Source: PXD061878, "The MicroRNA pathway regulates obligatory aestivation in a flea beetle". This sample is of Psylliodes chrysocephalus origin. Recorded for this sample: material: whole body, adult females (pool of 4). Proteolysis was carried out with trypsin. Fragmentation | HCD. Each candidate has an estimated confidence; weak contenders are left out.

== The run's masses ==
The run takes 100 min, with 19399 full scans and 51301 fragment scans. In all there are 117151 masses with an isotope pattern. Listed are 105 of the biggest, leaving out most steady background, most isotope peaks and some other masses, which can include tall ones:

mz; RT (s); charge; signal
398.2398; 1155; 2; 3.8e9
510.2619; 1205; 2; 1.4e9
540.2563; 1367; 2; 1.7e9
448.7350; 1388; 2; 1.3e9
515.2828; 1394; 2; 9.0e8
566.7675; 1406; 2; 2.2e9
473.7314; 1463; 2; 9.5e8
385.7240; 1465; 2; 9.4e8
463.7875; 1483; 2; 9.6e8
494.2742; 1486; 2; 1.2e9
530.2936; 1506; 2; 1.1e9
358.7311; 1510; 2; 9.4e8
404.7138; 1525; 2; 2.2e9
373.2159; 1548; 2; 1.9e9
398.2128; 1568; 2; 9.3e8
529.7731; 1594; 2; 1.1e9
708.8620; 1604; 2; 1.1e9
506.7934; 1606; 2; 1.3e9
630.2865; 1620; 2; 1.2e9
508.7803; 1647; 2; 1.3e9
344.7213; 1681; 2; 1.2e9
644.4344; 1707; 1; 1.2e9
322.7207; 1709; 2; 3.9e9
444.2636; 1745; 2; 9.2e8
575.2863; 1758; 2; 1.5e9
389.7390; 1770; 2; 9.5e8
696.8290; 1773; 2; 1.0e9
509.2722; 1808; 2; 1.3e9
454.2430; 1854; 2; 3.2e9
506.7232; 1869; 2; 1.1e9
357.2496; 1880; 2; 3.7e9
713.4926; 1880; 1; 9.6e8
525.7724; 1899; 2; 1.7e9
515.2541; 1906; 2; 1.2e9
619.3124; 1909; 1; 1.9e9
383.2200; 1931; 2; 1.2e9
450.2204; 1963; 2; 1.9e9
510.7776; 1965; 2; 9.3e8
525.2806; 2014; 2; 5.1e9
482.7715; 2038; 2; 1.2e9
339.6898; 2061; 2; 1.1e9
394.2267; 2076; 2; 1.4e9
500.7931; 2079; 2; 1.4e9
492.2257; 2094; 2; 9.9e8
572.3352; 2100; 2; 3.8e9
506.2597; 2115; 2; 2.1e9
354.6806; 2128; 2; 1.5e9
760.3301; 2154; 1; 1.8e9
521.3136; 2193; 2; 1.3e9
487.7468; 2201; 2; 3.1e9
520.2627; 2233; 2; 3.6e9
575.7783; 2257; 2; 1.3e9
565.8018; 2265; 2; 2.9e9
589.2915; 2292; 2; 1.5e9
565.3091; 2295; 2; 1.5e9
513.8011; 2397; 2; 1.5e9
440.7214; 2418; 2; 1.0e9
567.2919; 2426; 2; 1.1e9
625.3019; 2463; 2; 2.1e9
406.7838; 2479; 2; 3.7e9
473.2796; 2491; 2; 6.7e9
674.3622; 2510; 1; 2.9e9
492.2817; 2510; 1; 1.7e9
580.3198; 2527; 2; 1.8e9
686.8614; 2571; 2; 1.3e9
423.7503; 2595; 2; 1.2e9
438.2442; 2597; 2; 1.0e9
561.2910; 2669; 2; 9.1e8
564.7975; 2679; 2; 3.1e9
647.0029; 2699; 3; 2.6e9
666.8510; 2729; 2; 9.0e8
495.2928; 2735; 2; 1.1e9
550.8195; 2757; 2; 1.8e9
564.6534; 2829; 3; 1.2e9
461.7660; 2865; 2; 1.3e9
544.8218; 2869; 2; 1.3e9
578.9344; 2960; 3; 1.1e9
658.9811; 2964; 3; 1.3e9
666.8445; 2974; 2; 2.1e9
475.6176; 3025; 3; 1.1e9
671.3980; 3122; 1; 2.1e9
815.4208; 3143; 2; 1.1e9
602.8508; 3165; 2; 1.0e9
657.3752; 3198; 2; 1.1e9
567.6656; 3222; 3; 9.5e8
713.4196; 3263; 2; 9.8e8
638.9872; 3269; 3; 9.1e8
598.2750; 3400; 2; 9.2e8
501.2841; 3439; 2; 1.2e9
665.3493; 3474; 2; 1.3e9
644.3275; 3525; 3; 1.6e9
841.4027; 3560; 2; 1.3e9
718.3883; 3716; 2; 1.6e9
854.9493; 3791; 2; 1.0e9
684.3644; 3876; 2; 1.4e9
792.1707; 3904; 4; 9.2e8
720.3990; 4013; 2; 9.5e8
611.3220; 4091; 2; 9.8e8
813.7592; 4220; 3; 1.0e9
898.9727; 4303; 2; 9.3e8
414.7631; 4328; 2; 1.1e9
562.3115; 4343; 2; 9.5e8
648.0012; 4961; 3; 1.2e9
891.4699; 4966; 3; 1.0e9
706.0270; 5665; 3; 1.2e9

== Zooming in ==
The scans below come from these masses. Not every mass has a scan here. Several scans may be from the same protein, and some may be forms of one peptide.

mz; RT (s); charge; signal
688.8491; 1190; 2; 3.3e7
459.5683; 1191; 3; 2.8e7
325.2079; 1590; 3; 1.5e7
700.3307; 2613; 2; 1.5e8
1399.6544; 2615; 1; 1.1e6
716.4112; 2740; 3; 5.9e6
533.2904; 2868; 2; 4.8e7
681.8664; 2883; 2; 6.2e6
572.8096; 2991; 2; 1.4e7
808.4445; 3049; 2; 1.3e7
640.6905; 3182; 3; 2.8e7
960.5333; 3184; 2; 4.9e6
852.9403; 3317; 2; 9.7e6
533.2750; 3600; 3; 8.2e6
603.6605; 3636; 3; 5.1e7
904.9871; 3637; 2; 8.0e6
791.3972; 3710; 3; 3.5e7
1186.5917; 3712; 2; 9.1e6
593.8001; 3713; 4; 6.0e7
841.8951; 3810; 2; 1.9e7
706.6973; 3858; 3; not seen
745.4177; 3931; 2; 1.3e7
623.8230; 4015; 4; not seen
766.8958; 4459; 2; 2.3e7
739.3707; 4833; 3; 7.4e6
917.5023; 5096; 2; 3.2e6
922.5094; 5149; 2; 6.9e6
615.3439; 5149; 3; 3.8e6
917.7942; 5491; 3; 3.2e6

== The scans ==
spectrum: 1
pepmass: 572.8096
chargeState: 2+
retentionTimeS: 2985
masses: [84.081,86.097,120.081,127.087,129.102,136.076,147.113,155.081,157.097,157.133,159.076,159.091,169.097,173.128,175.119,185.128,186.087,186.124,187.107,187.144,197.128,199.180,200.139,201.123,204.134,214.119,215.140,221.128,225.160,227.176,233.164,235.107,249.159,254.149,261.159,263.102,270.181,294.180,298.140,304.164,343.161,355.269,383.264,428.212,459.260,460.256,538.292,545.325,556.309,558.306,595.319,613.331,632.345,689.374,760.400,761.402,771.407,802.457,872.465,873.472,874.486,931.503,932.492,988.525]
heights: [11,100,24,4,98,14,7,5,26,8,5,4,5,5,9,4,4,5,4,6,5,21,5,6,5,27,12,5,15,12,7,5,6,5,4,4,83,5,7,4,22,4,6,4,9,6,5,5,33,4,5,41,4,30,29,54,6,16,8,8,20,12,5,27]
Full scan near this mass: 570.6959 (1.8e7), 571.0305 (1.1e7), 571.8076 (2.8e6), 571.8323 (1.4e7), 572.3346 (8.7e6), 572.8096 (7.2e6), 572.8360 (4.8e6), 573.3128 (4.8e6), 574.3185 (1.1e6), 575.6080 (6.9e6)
Fragment matches:
mz,ion
175.119,y1
545.325,y4
689.374,y6
802.457,y7
931.503,y8
988.525,y9
157.097,b1
214.119,b2
343.161,b3
129.102,a1
186.124,a2
157.133,internal-LA-CO
185.128,internal-LA
86.097,L/I immonium
159.091,W immonium
Best candidate: (cam)-VGEIGSWLAR
Probability correct: 85%
Not ruled out: n/a
Protein: ATP synthase subunit f, mitochondrial (PSYICH_LOCUS3112, A0A9P0CMG5)

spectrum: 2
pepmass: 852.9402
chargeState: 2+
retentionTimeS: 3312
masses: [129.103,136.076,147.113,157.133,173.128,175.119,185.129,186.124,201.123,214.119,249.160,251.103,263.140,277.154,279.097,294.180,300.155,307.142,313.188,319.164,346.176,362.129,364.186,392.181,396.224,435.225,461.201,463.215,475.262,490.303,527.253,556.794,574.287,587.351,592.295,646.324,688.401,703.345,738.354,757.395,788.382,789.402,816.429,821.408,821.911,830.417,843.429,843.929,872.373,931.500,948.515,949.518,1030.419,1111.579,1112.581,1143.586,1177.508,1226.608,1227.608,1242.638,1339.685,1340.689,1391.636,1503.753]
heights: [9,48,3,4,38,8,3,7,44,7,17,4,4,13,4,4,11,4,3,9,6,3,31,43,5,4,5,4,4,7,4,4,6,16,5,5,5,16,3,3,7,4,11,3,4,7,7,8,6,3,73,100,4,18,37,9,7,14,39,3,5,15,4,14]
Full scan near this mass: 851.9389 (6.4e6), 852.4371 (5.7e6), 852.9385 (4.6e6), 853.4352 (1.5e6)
Fragment matches:
mz,ion
147.113,y1
307.142,y2
646.324,y5
703.345,y6
816.429,y7
1143.586,y10
1242.638,y11
185.129,b2
300.155,b3
463.215,b4
129.103,y1-H2O
157.133,a2
435.225,a4
843.929,parent-H2O++
136.076,Y immonium
Best candidate: AIDYVNNVIGPELC(cam)K
Probability correct: 90%
Not ruled out: n/a
Protein: Enolase (PSYICH_LOCUS12125, A0A9P0D6B8)

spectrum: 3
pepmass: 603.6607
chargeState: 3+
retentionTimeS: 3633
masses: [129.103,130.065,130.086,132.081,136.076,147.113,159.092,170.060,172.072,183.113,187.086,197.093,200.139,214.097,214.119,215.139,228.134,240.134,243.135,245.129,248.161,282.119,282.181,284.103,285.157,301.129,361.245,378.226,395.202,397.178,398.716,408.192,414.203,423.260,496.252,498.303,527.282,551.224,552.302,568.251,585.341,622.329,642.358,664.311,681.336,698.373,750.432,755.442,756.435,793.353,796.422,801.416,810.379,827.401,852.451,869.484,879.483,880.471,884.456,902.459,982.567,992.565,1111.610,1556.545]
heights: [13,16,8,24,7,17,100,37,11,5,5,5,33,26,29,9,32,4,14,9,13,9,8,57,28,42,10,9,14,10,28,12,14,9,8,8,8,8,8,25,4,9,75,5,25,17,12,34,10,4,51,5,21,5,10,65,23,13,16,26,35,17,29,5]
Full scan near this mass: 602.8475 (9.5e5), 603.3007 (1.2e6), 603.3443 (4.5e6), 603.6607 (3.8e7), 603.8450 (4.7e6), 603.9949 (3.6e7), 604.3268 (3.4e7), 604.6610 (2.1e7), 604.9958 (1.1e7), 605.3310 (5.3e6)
Fragment matches:
mz,ion
147.113,y1
248.161,y2
361.245,y3
498.303,y4
585.341,y5
642.358,y6
755.442,y7
378.226,y7++
869.484,y8
982.567,y9
1111.610,y10
301.129,b2
827.401,b7
129.103,y1-H2O
130.086,y1-NH3
852.451,y8-NH3
284.103,b2-NH3
568.251,b5-NH3
681.336,b6-NH3
810.379,b7-NH3
172.072,internal-GN
200.139,internal-NL-CO
215.139,internal-LT
228.134,internal-NL
243.135,internal-IE
282.119,internal-GSH
285.157,internal-NLG
395.202,internal-LGSH
159.092,W immonium
Best candidate: WNLGNIEINLGSHLTK
Probability correct: 99%
Not ruled out: n/a
Protein: Dolichyl-diphosphooligosaccharide--protein glycosyltransferase subunit 2 (PSYICH_LOCUS5376, A0A9P0CQR2)

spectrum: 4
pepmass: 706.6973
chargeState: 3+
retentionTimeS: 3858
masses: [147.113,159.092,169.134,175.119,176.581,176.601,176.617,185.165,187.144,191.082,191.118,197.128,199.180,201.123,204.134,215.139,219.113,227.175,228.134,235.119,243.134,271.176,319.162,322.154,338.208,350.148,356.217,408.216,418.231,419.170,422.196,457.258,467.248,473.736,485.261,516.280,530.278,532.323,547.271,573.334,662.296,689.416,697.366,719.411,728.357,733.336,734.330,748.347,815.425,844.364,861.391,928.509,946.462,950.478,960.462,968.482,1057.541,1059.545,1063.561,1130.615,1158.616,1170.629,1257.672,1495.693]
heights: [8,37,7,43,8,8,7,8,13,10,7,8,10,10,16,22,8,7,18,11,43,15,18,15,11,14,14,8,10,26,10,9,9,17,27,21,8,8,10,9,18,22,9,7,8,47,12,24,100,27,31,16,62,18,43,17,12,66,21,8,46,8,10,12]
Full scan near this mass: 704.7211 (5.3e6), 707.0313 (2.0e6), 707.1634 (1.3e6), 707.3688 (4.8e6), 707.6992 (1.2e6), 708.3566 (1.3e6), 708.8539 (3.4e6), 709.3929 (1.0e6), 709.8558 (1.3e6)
Fragment matches:
mz,ion
147.113,y1
204.134,y2
319.162,y3
418.231,y4
547.271,y5
662.296,y6
733.336,y7
861.391,y8
960.462,y9
950.478,y17++
219.113,b2
946.462,b8
473.736,b8++
1059.545,b9
530.278,b9++
1158.616,b10
1257.672,b11
844.364,y8-NH3
422.196,y8-H2O++
191.118,a2
1130.615,a10
Best candidate: FALDRVEDIVVQADEVDGK
Probability correct: 99%
Not ruled out: n/a
Protein: Dolichyl-diphosphooligosaccharide--protein glycosyltransferase subunit 2 (PSYICH_LOCUS5376, A0A9P0CQR2)

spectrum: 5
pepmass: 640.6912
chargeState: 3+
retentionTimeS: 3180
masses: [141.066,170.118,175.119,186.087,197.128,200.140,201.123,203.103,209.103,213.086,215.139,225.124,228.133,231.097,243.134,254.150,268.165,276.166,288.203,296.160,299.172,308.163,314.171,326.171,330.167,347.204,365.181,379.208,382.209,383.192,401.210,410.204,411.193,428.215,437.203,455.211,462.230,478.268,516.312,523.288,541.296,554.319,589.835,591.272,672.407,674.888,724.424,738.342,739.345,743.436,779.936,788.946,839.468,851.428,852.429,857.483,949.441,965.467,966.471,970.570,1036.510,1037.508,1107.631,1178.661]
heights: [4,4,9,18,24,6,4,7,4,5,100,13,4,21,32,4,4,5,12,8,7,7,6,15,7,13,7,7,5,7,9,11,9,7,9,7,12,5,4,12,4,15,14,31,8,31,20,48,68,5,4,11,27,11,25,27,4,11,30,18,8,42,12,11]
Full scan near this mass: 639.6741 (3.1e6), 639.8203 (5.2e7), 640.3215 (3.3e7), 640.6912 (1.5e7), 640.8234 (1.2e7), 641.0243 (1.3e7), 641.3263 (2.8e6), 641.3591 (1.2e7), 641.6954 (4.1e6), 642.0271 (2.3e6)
Fragment matches:
mz,ion
175.119,y1
288.203,y2
516.312,y4
672.407,y6
743.436,y7
857.483,y8
970.570,y9
1107.631,y10
554.319,y10++
1178.661,y11
589.835,y11++
674.888,y13++
724.424,y14++
788.946,y15++
839.468,y16++
243.134,b2
779.936,y15-H2O++
225.124,b2-H2O
326.171,b3-H2O
455.211,b4-H2O
523.288,b10-H2O++
215.139,a2
186.087,internal-NA
200.140,internal-IN-CO
203.103,internal-TE-CO
209.103,internal-AH
213.086,internal-TE-H2O
228.133,internal-IN
231.097,internal-TE
299.172,internal-INA
330.167,internal-TEV
379.208,internal-AVAH
Best candidate: EITEVAVAHINAGVVELR
Probability correct: 99%
Not ruled out: n/a
Protein: Reticulon-like protein (PSYICH_LOCUS14001, A0A9P0GMG5)

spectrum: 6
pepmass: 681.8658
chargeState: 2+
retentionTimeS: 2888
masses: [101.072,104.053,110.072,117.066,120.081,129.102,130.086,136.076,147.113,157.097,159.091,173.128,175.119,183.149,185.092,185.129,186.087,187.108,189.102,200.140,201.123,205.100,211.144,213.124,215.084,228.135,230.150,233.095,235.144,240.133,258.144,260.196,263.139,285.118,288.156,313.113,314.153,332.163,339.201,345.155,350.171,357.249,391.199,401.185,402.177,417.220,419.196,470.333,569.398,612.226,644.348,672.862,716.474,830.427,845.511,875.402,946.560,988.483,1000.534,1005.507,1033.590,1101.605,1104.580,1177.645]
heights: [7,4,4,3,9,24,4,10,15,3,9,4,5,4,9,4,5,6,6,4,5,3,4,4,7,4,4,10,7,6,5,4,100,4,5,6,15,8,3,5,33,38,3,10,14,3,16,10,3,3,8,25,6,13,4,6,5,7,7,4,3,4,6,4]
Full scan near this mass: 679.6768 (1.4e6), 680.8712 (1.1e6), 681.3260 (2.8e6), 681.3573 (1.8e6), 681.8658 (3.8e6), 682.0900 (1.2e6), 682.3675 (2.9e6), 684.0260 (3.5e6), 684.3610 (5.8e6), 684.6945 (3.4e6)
Fragment matches:
mz,ion
147.113,y1
260.196,y2
357.249,y3
470.333,y4
569.398,y5
716.474,y6
845.511,y7
946.560,y8
1033.590,y9
1177.645,y11
186.087,b2
129.102,y1-H2O
130.086,y1-NH3
313.113,b4-NH3
101.072,a1
672.862,parent-H2O++
120.081,F immonium
Best candidate: QGGSSTEFVLPLK
Probability correct: 99%
Not ruled out: n/a
Protein: Dolichyl-diphosphooligosaccharide--protein glycosyltransferase subunit 2 (PSYICH_LOCUS5376, A0A9P0CQR2)

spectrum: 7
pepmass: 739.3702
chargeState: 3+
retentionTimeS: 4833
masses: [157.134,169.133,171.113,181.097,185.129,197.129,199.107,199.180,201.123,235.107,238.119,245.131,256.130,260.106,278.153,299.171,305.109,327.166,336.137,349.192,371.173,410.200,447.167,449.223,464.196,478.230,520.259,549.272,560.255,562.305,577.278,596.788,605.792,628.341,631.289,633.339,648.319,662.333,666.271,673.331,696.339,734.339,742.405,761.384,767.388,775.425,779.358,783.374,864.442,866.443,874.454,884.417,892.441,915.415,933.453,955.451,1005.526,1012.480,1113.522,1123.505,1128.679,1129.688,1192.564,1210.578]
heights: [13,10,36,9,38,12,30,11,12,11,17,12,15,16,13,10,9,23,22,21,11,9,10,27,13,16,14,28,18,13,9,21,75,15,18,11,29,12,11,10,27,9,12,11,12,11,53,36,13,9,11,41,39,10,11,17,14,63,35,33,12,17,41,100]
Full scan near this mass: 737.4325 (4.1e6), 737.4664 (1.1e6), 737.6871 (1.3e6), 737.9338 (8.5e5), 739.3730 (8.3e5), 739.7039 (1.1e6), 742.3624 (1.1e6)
Fragment matches:
mz,ion
278.153,y2
349.192,y3
478.230,y4
549.272,y5
696.339,y6
783.374,y7
884.417,y8
955.451,y9
1012.480,y10
1113.522,y11
1210.578,y12
605.792,y12++
662.333,y13++
185.129,b2
648.319,b6
779.358,b7
892.441,b8
1005.526,b9
1192.564,y12-H2O
596.788,y12-H2O++
631.289,b6-NH3
157.134,a2
864.442,a8
171.113,internal-PT-CO
181.097,internal-PT-H2O
199.107,internal-PT
235.107,internal-SF
238.119,internal-PTG-H2O
245.131,internal-MI
256.130,internal-PTG
260.106,internal-MQ
327.166,internal-PTGA
336.137,internal-GFM
449.223,internal-GFMI
464.196,internal-MQGF
Best candidate: LAMQGFMILPTGATSFAEAMK with an M+1 precursor
Probability correct: 99%
Not ruled out: n/a
Protein: Enolase (PSYICH_LOCUS12125, A0A9P0D6B8)

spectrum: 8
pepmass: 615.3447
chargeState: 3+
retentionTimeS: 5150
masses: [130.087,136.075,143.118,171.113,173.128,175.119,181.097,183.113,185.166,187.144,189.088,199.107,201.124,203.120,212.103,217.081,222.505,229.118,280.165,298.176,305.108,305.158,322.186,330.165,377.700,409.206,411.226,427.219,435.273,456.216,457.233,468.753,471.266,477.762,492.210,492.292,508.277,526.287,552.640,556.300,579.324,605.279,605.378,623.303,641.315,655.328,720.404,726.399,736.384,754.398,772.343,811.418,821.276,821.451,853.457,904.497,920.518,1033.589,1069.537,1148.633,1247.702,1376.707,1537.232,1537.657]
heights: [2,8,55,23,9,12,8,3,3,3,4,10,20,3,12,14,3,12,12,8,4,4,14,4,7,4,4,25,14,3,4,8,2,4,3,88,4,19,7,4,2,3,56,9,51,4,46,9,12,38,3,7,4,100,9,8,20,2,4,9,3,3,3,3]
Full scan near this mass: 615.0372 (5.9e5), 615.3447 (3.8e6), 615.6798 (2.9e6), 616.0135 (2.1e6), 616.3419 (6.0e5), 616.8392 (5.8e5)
Fragment matches:
mz,ion
175.119,y1
322.186,y2
435.273,y3
492.292,y4
605.378,y5
720.404,y6
821.451,y7
411.226,y7++
920.518,y8
1148.633,y10
1247.702,y11
526.287,y14+++
171.113,b2
811.418,b8
305.158,y2-NH3
143.118,a2
173.128,internal-TV-CO
181.097,internal-PT-H2O
183.113,internal-TV-H2O
189.088,internal-TD-CO
199.107,internal-PT
201.124,internal-TV
217.081,internal-TD
229.118,internal-VE
280.165,internal-PTV-H2O
298.176,internal-PTV
330.165,internal-TVE
427.219,internal-PTVE
641.315,internal-PTVEVD
Best candidate: GIPTVEVDLVTDLGLFR
Probability correct: 99%
Not ruled out: n/a
Protein: Enolase (PSYICH_LOCUS12125, A0A9P0D6B8)

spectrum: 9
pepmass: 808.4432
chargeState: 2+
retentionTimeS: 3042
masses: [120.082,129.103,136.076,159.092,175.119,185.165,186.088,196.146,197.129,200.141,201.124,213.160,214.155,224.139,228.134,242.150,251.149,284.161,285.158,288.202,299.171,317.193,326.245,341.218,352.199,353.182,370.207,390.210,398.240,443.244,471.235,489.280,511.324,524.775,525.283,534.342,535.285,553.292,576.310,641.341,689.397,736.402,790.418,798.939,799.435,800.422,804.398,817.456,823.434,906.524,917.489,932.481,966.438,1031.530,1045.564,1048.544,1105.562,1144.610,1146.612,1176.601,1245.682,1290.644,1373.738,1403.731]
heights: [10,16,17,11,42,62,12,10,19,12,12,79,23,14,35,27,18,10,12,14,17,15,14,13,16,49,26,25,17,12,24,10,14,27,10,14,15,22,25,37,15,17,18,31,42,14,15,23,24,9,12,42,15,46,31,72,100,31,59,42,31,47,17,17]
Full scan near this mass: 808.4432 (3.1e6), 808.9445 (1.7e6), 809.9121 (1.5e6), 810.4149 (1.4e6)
Fragment matches:
mz,ion
175.119,y1
288.202,y2
534.342,y4
736.402,y6
823.434,y7
1048.544,y9
524.775,y9++
1105.562,y10
553.292,y10++
1176.601,y11
1290.644,y12
1403.731,y13
213.160,b2
326.245,b3
511.324,b5
185.165,a2
799.435,parent-H2O++
186.088,internal-NA
200.141,internal-IN-CO
228.134,internal-IN
299.171,internal-INA
341.218,internal-IIN
120.082,F immonium
Best candidate: VIINAGPQSSDFVIR
Probability correct: 99%
Not ruled out: n/a
Protein: Dolichyl-diphosphooligosaccharide--protein glycosyltransferase subunit 2 (PSYICH_LOCUS5376, A0A9P0CQR2)

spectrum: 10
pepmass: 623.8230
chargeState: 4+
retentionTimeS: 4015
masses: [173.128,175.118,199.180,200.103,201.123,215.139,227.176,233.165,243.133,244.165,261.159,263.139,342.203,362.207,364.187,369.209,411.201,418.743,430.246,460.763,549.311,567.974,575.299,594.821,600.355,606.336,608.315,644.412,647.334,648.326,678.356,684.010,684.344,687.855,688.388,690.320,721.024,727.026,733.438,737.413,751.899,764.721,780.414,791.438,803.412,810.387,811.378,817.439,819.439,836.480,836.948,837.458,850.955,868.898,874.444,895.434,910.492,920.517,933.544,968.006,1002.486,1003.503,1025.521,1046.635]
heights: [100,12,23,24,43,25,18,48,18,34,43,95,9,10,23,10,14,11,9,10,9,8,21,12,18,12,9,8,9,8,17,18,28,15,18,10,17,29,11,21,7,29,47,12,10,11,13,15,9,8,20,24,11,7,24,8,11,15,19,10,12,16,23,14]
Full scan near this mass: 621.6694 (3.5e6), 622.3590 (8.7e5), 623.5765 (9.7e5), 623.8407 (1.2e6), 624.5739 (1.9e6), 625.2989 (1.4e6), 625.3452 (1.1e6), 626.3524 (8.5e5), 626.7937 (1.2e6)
Fragment matches:
mz,ion
175.118,y1
549.311,y4
678.356,y5
791.438,y6
594.821,y10++
687.855,y12++
751.899,y13++
780.414,y14++
836.948,y15++
910.492,y16++
968.006,y17++
1025.521,y18++
684.010,y18+++
727.026,y19+++
764.721,y20+++
201.123,b2
173.128,a2
684.344,y18+++ M+1
Best candidate: SLLEDDFLGKGEGPDKLENFLR
Probability correct: 99%
Not ruled out: n/a
Protein: Reticulon-like protein (PSYICH_LOCUS14001, A0A9P0GMG5)

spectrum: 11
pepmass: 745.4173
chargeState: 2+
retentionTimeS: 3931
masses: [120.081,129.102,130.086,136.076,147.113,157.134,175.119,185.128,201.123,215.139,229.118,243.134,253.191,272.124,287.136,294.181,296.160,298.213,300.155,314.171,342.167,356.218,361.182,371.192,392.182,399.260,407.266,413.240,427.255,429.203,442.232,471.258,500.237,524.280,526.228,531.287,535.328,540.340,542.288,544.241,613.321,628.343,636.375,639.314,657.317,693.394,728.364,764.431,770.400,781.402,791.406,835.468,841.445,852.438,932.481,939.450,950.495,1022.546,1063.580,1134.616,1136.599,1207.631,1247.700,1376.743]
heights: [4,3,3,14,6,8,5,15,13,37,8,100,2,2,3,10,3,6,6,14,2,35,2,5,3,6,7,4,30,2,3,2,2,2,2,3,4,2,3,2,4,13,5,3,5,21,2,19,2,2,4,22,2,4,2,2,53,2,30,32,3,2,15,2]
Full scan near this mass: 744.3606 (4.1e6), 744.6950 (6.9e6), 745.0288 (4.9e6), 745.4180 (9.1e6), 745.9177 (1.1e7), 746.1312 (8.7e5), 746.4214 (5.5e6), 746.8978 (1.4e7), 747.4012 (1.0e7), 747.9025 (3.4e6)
Fragment matches:
mz,ion
147.113,y1
294.181,y2
407.266,y3
535.328,y4
636.375,y5
693.394,y6
764.431,y7
835.468,y8
950.495,y9
1063.580,y10
1134.616,y11
1247.700,y12
1376.743,y13
243.134,b2
356.218,b3
427.255,b4
540.340,b5
129.102,y1-H2O
130.086,y1-NH3
932.481,y9-H2O
215.139,a2
399.260,a4
157.134,internal-IA-CO
185.128,internal-IA
287.136,internal-GTQ
296.160,internal-EIA-H2O
298.213,internal-IAI
300.155,internal-AID
314.171,internal-EIA
371.192,internal-AIDA
413.240,internal-IAID
120.081,F immonium
Best candidate: IEIAIDAAGTQLFK
Probability correct: 99%
Not ruled out: n/a
Protein: Enolase (PSYICH_LOCUS12125, A0A9P0D6B8)
Likely interfering peptide: DLYANTVLSGGTTM(ox)YPGIADR (3+, m/z 744.36): y1 175.119, b2 229.118, y3 361.182, b3 392.182, y5 531.287, y6 628.343, y7 791.406

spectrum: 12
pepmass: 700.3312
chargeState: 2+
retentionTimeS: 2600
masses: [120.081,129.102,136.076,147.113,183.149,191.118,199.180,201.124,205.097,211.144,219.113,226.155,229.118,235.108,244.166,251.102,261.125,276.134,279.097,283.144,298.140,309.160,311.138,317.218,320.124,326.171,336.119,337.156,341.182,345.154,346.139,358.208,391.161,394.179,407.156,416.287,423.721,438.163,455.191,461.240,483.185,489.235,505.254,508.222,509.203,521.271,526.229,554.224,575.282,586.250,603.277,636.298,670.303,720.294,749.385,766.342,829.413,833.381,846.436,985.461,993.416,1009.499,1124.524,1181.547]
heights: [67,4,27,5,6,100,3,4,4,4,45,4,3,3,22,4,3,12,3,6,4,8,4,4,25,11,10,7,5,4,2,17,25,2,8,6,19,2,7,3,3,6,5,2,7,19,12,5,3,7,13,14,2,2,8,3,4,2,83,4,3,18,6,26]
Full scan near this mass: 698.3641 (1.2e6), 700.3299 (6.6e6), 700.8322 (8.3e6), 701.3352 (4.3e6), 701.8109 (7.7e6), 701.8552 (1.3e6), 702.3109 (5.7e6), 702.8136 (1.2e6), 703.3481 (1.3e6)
Fragment matches:
mz,ion
147.113,y1
244.166,y2
358.208,y3
521.271,y4
636.298,y5
749.385,y6
846.436,y7
423.721,y7++
1009.499,y8
505.254,y8++
1124.524,y9
1181.547,y10
219.113,b2
276.134,b3
391.161,b4
554.224,b5
129.102,y1-H2O
226.155,y2-H2O
341.182,y3-NH3
829.413,y7-NH3
191.118,a2
526.229,a5
183.149,internal-PI-CO
201.124,internal-ID-CO
205.097,internal-FG
211.144,internal-PI
229.118,internal-ID
251.102,internal-DY-CO
261.125,internal-YP
279.097,internal-DY
320.124,internal-FGD
326.171,internal-PID
336.119,internal-GDY
483.185,internal-FGDY
489.235,internal-DYPI
603.277,internal-PIDYN
120.081,F immonium
136.076,Y immonium
Best candidate: AFGDYPIDYNPK
Probability correct: 99%
Not ruled out: n/a
Protein: ATP synthase subunit f, mitochondrial (PSYICH_LOCUS3112, A0A9P0CMG5)

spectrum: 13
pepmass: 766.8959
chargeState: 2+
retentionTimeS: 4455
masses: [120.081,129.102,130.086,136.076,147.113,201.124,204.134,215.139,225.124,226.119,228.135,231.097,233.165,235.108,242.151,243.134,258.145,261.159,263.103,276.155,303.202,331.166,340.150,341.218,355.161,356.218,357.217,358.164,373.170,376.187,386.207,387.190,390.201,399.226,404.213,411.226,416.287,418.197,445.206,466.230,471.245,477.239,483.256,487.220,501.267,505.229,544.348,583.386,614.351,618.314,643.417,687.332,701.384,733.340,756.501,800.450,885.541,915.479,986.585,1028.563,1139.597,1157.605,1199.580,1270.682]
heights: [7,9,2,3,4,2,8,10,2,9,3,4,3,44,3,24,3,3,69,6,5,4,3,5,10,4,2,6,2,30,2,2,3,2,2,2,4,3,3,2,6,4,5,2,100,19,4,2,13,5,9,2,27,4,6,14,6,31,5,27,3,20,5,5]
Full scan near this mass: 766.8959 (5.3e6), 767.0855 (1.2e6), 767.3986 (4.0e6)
Fragment matches:
mz,ion
147.113,y1
276.155,y2
404.213,y3
501.267,y4
614.351,y5
701.384,y6
800.450,y7
915.479,y8
1028.563,y9
1157.605,y10
1270.682,y11
263.103,b2
376.187,b3
505.229,b4
618.314,b5
733.340,b6
129.102,y1-H2O
130.086,y1-NH3
258.145,y2-H2O
386.207,y3-H2O
387.190,y3-NH3
483.256,y4-H2O
1139.597,y10-H2O
487.220,b4-H2O
235.108,a2
201.124,internal-SL
215.139,internal-LE-CO
225.124,internal-LE-H2O
226.119,internal-PQ
233.165,internal-FL-CO
243.134,internal-LE
261.159,internal-FL
340.150,internal-ELD-H2O
355.161,internal-PQE
356.218,internal-LEL
358.164,internal-ELD
390.201,internal-FLE
471.245,internal-LELD
120.081,F immonium
Best candidate: DFLELDVSLPQEK
Probability correct: 99%
Not ruled out: n/a
Protein: Reticulon-like protein (PSYICH_LOCUS14001, A0A9P0GMG5)

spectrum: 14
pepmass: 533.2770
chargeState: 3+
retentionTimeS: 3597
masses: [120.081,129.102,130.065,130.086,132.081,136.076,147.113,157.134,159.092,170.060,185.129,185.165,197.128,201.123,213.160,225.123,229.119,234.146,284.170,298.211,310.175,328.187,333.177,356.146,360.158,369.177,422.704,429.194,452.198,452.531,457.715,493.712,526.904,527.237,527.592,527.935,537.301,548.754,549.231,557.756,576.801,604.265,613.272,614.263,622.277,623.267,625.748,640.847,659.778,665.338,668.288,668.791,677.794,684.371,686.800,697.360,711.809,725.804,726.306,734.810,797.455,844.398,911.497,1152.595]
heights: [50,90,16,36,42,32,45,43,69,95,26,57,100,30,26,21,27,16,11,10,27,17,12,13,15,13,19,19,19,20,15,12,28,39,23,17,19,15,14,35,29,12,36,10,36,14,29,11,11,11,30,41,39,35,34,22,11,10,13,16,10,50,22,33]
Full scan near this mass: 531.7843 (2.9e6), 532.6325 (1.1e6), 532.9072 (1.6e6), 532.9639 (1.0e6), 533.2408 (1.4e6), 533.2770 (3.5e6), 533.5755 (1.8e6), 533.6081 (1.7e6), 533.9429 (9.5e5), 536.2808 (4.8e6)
Fragment matches:
mz,ion
147.113,y1
310.175,y2
537.301,y4
684.371,y5
797.455,y6
1152.595,y9
576.801,y9++
640.847,y10++
129.102,y1-H2O
130.086,y1-NH3
697.360,y11-H2O++
429.194,b3-NH3
356.146,internal-PEE
120.081,F immonium
136.076,Y immonium
159.092,W immonium
Best candidate: WMKPEELFNLYK
Probability correct: 99%
Not ruled out: n/a
Protein: Enolase (PSYICH_LOCUS12125, A0A9P0D6B8)

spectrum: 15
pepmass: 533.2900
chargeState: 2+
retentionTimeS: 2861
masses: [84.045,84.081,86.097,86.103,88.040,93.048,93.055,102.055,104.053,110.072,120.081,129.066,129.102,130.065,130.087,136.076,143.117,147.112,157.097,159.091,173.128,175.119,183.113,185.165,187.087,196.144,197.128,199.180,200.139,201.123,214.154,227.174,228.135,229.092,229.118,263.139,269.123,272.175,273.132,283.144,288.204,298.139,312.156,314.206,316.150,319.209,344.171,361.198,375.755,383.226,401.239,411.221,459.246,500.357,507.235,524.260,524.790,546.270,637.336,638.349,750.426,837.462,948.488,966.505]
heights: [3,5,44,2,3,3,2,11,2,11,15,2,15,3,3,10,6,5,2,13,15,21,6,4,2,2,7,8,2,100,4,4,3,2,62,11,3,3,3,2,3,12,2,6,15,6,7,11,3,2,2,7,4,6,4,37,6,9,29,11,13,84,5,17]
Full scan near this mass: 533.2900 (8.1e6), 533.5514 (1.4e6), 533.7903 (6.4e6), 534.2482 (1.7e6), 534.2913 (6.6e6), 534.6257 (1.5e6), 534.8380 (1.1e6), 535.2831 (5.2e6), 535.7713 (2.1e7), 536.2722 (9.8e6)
Fragment matches:
mz,ion
175.119,y1
361.198,y2
524.260,y3
750.426,y5
837.462,y6
966.505,y7
229.118,b2
316.150,b3
344.171,y2-NH3
507.235,y3-NH3
948.488,y7-H2O
298.139,b3-H2O
411.221,b4-H2O
201.123,a2
199.180,internal-LI-CO
227.174,internal-LI
314.206,internal-SLI
84.045,E-H2O immonium
86.097,L/I immonium
102.055,E immonium
136.076,Y immonium
159.091,W immonium
Best candidate: VESLIYWR
Probability correct: 99%
Not ruled out: n/a
Protein: Reticulon-like protein (PSYICH_LOCUS14001, A0A9P0GMG5)

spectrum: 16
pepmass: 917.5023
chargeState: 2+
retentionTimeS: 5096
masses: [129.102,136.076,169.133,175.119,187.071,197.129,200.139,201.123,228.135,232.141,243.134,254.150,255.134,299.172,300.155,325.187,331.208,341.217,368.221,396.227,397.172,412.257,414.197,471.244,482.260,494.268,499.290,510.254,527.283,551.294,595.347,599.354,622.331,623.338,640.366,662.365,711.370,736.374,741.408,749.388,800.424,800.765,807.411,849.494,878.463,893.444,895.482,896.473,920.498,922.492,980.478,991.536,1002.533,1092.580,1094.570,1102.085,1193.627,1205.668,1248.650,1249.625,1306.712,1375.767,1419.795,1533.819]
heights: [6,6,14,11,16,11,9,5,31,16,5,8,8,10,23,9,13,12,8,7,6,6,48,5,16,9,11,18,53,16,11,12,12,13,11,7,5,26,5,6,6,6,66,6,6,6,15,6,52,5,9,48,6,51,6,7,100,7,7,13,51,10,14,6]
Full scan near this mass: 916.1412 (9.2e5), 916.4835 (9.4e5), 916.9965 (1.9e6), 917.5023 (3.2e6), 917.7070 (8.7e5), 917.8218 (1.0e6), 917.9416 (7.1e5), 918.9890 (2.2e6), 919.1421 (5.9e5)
Fragment matches:
mz,ion
175.119,y1
232.141,y2
331.208,y3
494.268,y4
551.294,y5
622.331,y6
736.374,y7
807.411,y8
920.498,y9
991.536,y10
1092.580,y11
1193.627,y12
1306.712,y13
1419.795,y14
187.071,b2
300.155,b3
414.197,b4
527.283,b5
640.366,b6
741.408,b7
397.172,b4-NH3
510.254,b5-NH3
623.338,b6-NH3
895.482,b9-H2O
896.473,b9-NH3
499.290,a5
200.139,internal-LN-CO
228.135,internal-LN
299.172,internal-ALN
341.217,internal-LNL
412.257,internal-ALNL
136.076,Y immonium
Best candidate: DALNLLTTAIANAGYVGR with an M+1 precursor
Probability correct: 99%
Not ruled out: n/a
Protein: Enolase (PSYICH_LOCUS12125, A0A9P0D6B8)

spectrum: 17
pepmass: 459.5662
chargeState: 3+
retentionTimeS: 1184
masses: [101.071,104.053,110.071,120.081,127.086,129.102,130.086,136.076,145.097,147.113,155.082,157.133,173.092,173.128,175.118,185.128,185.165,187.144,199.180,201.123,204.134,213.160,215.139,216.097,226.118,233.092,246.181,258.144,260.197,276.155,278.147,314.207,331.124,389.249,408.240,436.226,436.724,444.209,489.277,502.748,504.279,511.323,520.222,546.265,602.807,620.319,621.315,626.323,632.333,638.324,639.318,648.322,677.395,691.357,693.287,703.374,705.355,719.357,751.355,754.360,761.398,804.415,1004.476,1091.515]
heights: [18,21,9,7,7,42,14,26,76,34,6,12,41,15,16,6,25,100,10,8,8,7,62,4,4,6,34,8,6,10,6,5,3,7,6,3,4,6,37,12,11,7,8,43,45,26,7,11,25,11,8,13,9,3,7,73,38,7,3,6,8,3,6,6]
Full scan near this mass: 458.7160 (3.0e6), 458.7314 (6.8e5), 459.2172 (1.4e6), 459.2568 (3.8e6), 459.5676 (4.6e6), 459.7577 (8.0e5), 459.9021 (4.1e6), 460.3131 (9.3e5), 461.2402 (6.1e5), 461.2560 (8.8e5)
Fragment matches:
mz,ion
175.118,y1
489.277,y5
620.319,y6
751.355,y7
278.147,b5++
626.323,b6
226.118,b2-NH3
101.071,Q immonium
104.053,M immonium
Best candidate: NKSPQAMMGAVSR
Probability correct: 90%
Not ruled out: n/a
Protein: ATP synthase subunit f, mitochondrial (PSYICH_LOCUS3112, A0A9P0CMG5)

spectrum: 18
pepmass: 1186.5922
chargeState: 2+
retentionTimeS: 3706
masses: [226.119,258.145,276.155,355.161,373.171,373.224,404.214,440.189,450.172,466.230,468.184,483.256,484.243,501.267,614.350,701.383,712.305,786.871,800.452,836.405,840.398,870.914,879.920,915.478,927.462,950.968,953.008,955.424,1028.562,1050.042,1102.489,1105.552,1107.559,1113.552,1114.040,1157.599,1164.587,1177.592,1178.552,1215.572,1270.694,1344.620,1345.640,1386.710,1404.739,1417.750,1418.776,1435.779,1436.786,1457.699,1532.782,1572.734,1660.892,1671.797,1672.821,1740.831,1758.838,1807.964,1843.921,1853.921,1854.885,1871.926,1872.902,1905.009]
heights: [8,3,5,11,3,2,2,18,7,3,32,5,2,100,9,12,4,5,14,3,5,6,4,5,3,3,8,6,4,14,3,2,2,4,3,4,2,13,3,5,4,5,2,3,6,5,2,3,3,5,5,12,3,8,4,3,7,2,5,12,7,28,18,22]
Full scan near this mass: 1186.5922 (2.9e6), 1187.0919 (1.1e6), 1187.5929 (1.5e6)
Compared with scan 13, the neutral mass is about 839.39 Da heavier. The peaks in common include scan 13's y4, y5, y6, y7, y8, y9, y10 and y11. Moved by the same mass: that scan's b2 to 1102.489 (b10 here), b3 to 1215.572 (b11 here), b4 to 1344.620 (b12 here), b5 to 1457.699 (b13 here), b6 to 1572.734 (b14 here).
Fragment matches:
mz,ion
276.155,y2
404.214,y3
501.267,y4
614.350,y5
701.383,y6
800.452,y7
915.478,y8
1028.562,y9
1157.599,y10
1270.694,y11
1417.750,y12
1532.782,y13
1660.892,y14
1807.964,y15
1905.009,y16
953.008,y16++
1050.042,y18++
1107.559,y19++
468.184,b5
712.305,b7
840.398,b8
955.424,b9
1102.489,b10
1215.572,b11
1344.620,b12
1457.699,b13
1572.734,b14
786.871,b14++
1671.797,b15
836.405,b15++
1758.838,b16
879.920,b16++
1871.926,b17
258.145,y2-H2O
483.256,y4-H2O
484.243,y4-NH3
450.172,b5-H2O
1740.831,b16-H2O
870.914,b16-H2O++
1853.921,b17-H2O
1854.885,b17-NH3
927.462,b17-H2O++
440.189,a5
1843.921,a17
1177.592,parent-H2O++
226.119,internal-PQ
355.161,internal-PQE
373.224,internal-PFK
Best candidate: TGDGHPFKDFLELDVSLPQEK
Probability correct: 99%
Not ruled out: n/a
Protein: Reticulon-like protein (PSYICH_LOCUS14001, A0A9P0GMG5)

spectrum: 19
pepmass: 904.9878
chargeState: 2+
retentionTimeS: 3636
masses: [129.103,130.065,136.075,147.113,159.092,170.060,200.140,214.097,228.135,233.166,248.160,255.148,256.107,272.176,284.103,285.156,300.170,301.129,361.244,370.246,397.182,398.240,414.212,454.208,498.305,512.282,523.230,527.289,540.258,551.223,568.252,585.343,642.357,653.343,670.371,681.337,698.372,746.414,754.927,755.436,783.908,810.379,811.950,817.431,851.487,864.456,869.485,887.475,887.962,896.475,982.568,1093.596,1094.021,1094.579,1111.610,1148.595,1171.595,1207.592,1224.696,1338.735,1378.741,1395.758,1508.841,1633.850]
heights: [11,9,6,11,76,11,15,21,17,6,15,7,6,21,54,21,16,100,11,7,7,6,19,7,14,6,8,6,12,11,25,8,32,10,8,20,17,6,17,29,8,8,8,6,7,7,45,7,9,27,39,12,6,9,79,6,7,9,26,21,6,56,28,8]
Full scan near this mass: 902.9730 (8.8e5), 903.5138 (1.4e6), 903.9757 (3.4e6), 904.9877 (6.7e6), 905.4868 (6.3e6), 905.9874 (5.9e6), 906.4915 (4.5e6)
Same neutral mass as scan 3, at another charge and at about the same time. The peaks in common include scan 3's y2, y3, y4, y6, y7, y8, y9 and y10.
Fragment matches:
mz,ion
147.113,y1
248.160,y2
361.244,y3
498.305,y4
642.357,y6
755.436,y7
869.485,y8
982.568,y9
1111.610,y10
1224.696,y11
1338.735,y12
1395.758,y13
1508.841,y14
754.927,y14++
811.950,y15++
301.129,b2
414.212,b3
129.103,y1-H2O
1093.596,y10-H2O
1094.579,y10-NH3
1378.741,y13-NH3
746.414,y14-NH3++
284.103,b2-NH3
454.208,b4-NH3
568.252,b5-NH3
681.337,b6-NH3
810.379,b7-NH3
896.475,parent-NH3++
200.140,internal-NL-CO
228.135,internal-NL
285.156,internal-NLG
398.240,internal-LGNI
159.092,W immonium
Best candidate: WNLGNIEINLGSHLTK
Probability correct: 99%
Not ruled out: n/a
Protein: Dolichyl-diphosphooligosaccharide--protein glycosyltransferase subunit 2 (PSYICH_LOCUS5376, A0A9P0CQR2)

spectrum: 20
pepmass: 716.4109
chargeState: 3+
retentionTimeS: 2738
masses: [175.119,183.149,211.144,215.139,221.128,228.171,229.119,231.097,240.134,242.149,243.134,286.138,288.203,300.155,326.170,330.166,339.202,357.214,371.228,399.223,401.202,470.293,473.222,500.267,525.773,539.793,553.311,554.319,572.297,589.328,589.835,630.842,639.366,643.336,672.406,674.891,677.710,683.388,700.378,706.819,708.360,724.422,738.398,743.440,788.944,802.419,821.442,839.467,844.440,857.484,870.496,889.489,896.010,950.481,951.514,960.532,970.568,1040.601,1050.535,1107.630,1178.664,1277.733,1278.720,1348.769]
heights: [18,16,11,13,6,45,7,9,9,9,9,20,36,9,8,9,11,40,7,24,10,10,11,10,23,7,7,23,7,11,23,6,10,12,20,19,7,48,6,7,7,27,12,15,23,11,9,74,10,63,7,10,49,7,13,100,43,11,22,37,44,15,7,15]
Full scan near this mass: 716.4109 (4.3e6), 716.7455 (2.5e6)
Compared with scan 5, the neutral mass is about 227.16 Da heavier. The peaks in common include scan 5's y10, y10++, y11, y11++, y13++, y14++, y15++ and y16++. Moved by the same mass: scan 5's b2 to 470.293 (b4 here).
Fragment matches:
mz,ion
175.119,y1
288.203,y2
672.406,y6
743.440,y7
857.484,y8
970.568,y9
1107.630,y10
554.319,y10++
1178.664,y11
589.835,y11++
1277.733,y12
639.366,y12++
1348.769,y13
674.891,y13++
724.422,y14++
788.944,y15++
839.467,y16++
896.010,y17++
960.532,y18++
683.388,y19+++
228.171,b2
357.214,b3
470.293,b4
870.496,b8
1040.601,b10
589.328,b11++
211.144,b2-NH3
339.202,b3-H2O
215.139,internal-IT
229.119,internal-EV
231.097,internal-TE
242.149,internal-AVA
243.134,internal-EI
300.155,internal-EVA
330.166,internal-TEV
371.228,internal-KEI
399.223,internal-EVAV
401.202,internal-TEVA
473.222,internal-EITE
Best candidate: VKEITEVAVAHINAGVVELR
Probability correct: 99%
Not ruled out: n/a
Protein: Reticulon-like protein (PSYICH_LOCUS14001, A0A9P0GMG5)

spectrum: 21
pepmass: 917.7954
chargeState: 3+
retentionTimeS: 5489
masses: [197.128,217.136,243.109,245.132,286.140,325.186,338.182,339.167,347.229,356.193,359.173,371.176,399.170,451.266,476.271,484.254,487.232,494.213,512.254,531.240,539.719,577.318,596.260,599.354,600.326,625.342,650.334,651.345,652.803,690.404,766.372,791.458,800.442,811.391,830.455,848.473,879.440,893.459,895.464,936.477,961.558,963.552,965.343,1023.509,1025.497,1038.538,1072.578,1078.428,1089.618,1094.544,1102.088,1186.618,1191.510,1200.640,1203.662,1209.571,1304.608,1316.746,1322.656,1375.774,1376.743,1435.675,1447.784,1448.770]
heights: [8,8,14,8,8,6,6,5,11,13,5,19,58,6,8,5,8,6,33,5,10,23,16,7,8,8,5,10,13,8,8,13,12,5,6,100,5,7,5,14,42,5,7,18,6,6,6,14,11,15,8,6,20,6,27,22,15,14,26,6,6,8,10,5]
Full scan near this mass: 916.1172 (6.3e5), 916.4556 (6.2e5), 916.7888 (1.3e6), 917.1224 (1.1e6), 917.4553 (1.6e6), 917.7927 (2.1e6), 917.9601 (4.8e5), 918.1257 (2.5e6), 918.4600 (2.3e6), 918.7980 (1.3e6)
Fragment matches:
mz,ion
347.229,y3
476.271,y4
577.318,y5
690.404,y6
791.458,y7
848.473,y8
961.558,y9
1089.618,y10
1203.662,y11
1316.746,y12
1447.784,y13
286.140,b3
531.240,b6
965.343,b9
1078.428,b10
1191.510,b11
1304.608,b12
830.455,y8-H2O
1072.578,y10-NH3
1186.618,y11-NH3
217.136,internal-LM-CO
243.109,internal-NQ
245.132,internal-LM
356.193,internal-LNQ
359.173,internal-MLN
487.232,internal-MLNQ
Best candidate: AVDSSAC(cam)NC(cam)LLLMLNQIGTITESIK
Probability correct: 99%
Not ruled out: n/a
Protein: Enolase (PSYICH_LOCUS12125, A0A9P0D6B8)

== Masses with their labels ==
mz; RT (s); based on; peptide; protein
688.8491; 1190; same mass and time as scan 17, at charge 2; NKSPQAMMGAVSR; ATP synthase subunit f, mitochondrial (A0A9P0CMG5)
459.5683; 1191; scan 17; NKSPQAMMGAVSR; ATP synthase subunit f, mitochondrial (A0A9P0CMG5)
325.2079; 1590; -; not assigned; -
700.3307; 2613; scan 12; AFGDYPIDYNPK; ATP synthase subunit f, mitochondrial (A0A9P0CMG5)
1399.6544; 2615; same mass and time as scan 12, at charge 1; AFGDYPIDYNPK; ATP synthase subunit f, mitochondrial (A0A9P0CMG5)
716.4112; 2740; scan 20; VKEITEVAVAHINAGVVELR; Reticulon-like protein (A0A9P0GMG5)
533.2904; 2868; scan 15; VESLIYWR; Reticulon-like protein (A0A9P0GMG5)
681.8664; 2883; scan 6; QGGSSTEFVLPLK; Dolichyl-diphosphooligosaccharide--protein glycosyltransferase subunit 2 (A0A9P0CQR2)
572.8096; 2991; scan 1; (cam)-VGEIGSWLAR; ATP synthase subunit f, mitochondrial (A0A9P0CMG5)
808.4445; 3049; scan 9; VIINAGPQSSDFVIR; Dolichyl-diphosphooligosaccharide--protein glycosyltransferase subunit 2 (A0A9P0CQR2)
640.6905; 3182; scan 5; EITEVAVAHINAGVVELR; Reticulon-like protein (A0A9P0GMG5)
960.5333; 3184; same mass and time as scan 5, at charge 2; EITEVAVAHINAGVVELR; Reticulon-like protein (A0A9P0GMG5)
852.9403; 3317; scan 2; AIDYVNNVIGPELC(cam)K; Enolase (A0A9P0D6B8)
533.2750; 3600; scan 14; WMKPEELFNLYK; Enolase (A0A9P0D6B8)
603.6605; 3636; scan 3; WNLGNIEINLGSHLTK; Dolichyl-diphosphooligosaccharide--protein glycosyltransferase subunit 2 (A0A9P0CQR2)
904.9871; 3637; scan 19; WNLGNIEINLGSHLTK; Dolichyl-diphosphooligosaccharide--protein glycosyltransferase subunit 2 (A0A9P0CQR2)
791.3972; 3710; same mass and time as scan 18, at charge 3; TGDGHPFKDFLELDVSLPQEK; Reticulon-like protein (A0A9P0GMG5)
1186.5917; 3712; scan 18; TGDGHPFKDFLELDVSLPQEK; Reticulon-like protein (A0A9P0GMG5)
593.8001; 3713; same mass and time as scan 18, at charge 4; TGDGHPFKDFLELDVSLPQEK; Reticulon-like protein (A0A9P0GMG5)
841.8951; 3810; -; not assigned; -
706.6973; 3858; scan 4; FALDRVEDIVVQADEVDGK; Dolichyl-diphosphooligosaccharide--protein glycosyltransferase subunit 2 (A0A9P0CQR2)
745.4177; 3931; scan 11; IEIAIDAAGTQLFK; Enolase (A0A9P0D6B8)
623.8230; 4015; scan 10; SLLEDDFLGKGEGPDKLENFLR; Reticulon-like protein (A0A9P0GMG5)
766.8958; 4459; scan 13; DFLELDVSLPQEK; Reticulon-like protein (A0A9P0GMG5)
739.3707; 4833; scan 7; LAMQGFMILPTGATSFAEAMK with an M+1 precursor; Enolase (A0A9P0D6B8)
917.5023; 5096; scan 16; DALNLLTTAIANAGYVGR with an M+1 precursor; Enolase (A0A9P0D6B8)
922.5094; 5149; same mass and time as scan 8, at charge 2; GIPTVEVDLVTDLGLFR; Enolase (A0A9P0D6B8)
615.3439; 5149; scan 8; GIPTVEVDLVTDLGLFR; Enolase (A0A9P0D6B8)
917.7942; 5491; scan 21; AVDSSAC(cam)NC(cam)LLLMLNQIGTITESIK; Enolase (A0A9P0D6B8)

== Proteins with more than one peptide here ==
- Scans 1, 12 and 17: 3 peptides of ATP synthase subunit f, mitochondrial (PSYICH_LOCUS3112, A0A9P0CMG5). These scans cover residues 2-13, 36-45 and 47-59 of its 107 residues.
- Scans 2, 7, 8, 11, 14, 16 and 21: 7 peptides of Enolase (PSYICH_LOCUS12125, A0A9P0D6B8). These scans cover residues 26-42, 75-89, 173-193, 230-261, 279-290 and 340-364 of its 441 residues.
- Scans 3, 4, 6, 9 and 19: 4 peptides of Dolichyl-diphosphooligosaccharide--protein glycosyltransferase subunit 2 (PSYICH_LOCUS5376, A0A9P0CQR2). These scans cover residues 183-201, 328-340, 348-362 and 477-492 of its 612 residues.
- Scans 5, 10, 13, 15, 18 and 20: 6 peptides of Reticulon-like protein (PSYICH_LOCUS14001, A0A9P0GMG5). These scans cover residues 85-106, 270-277 and 332-372 of its 461 residues.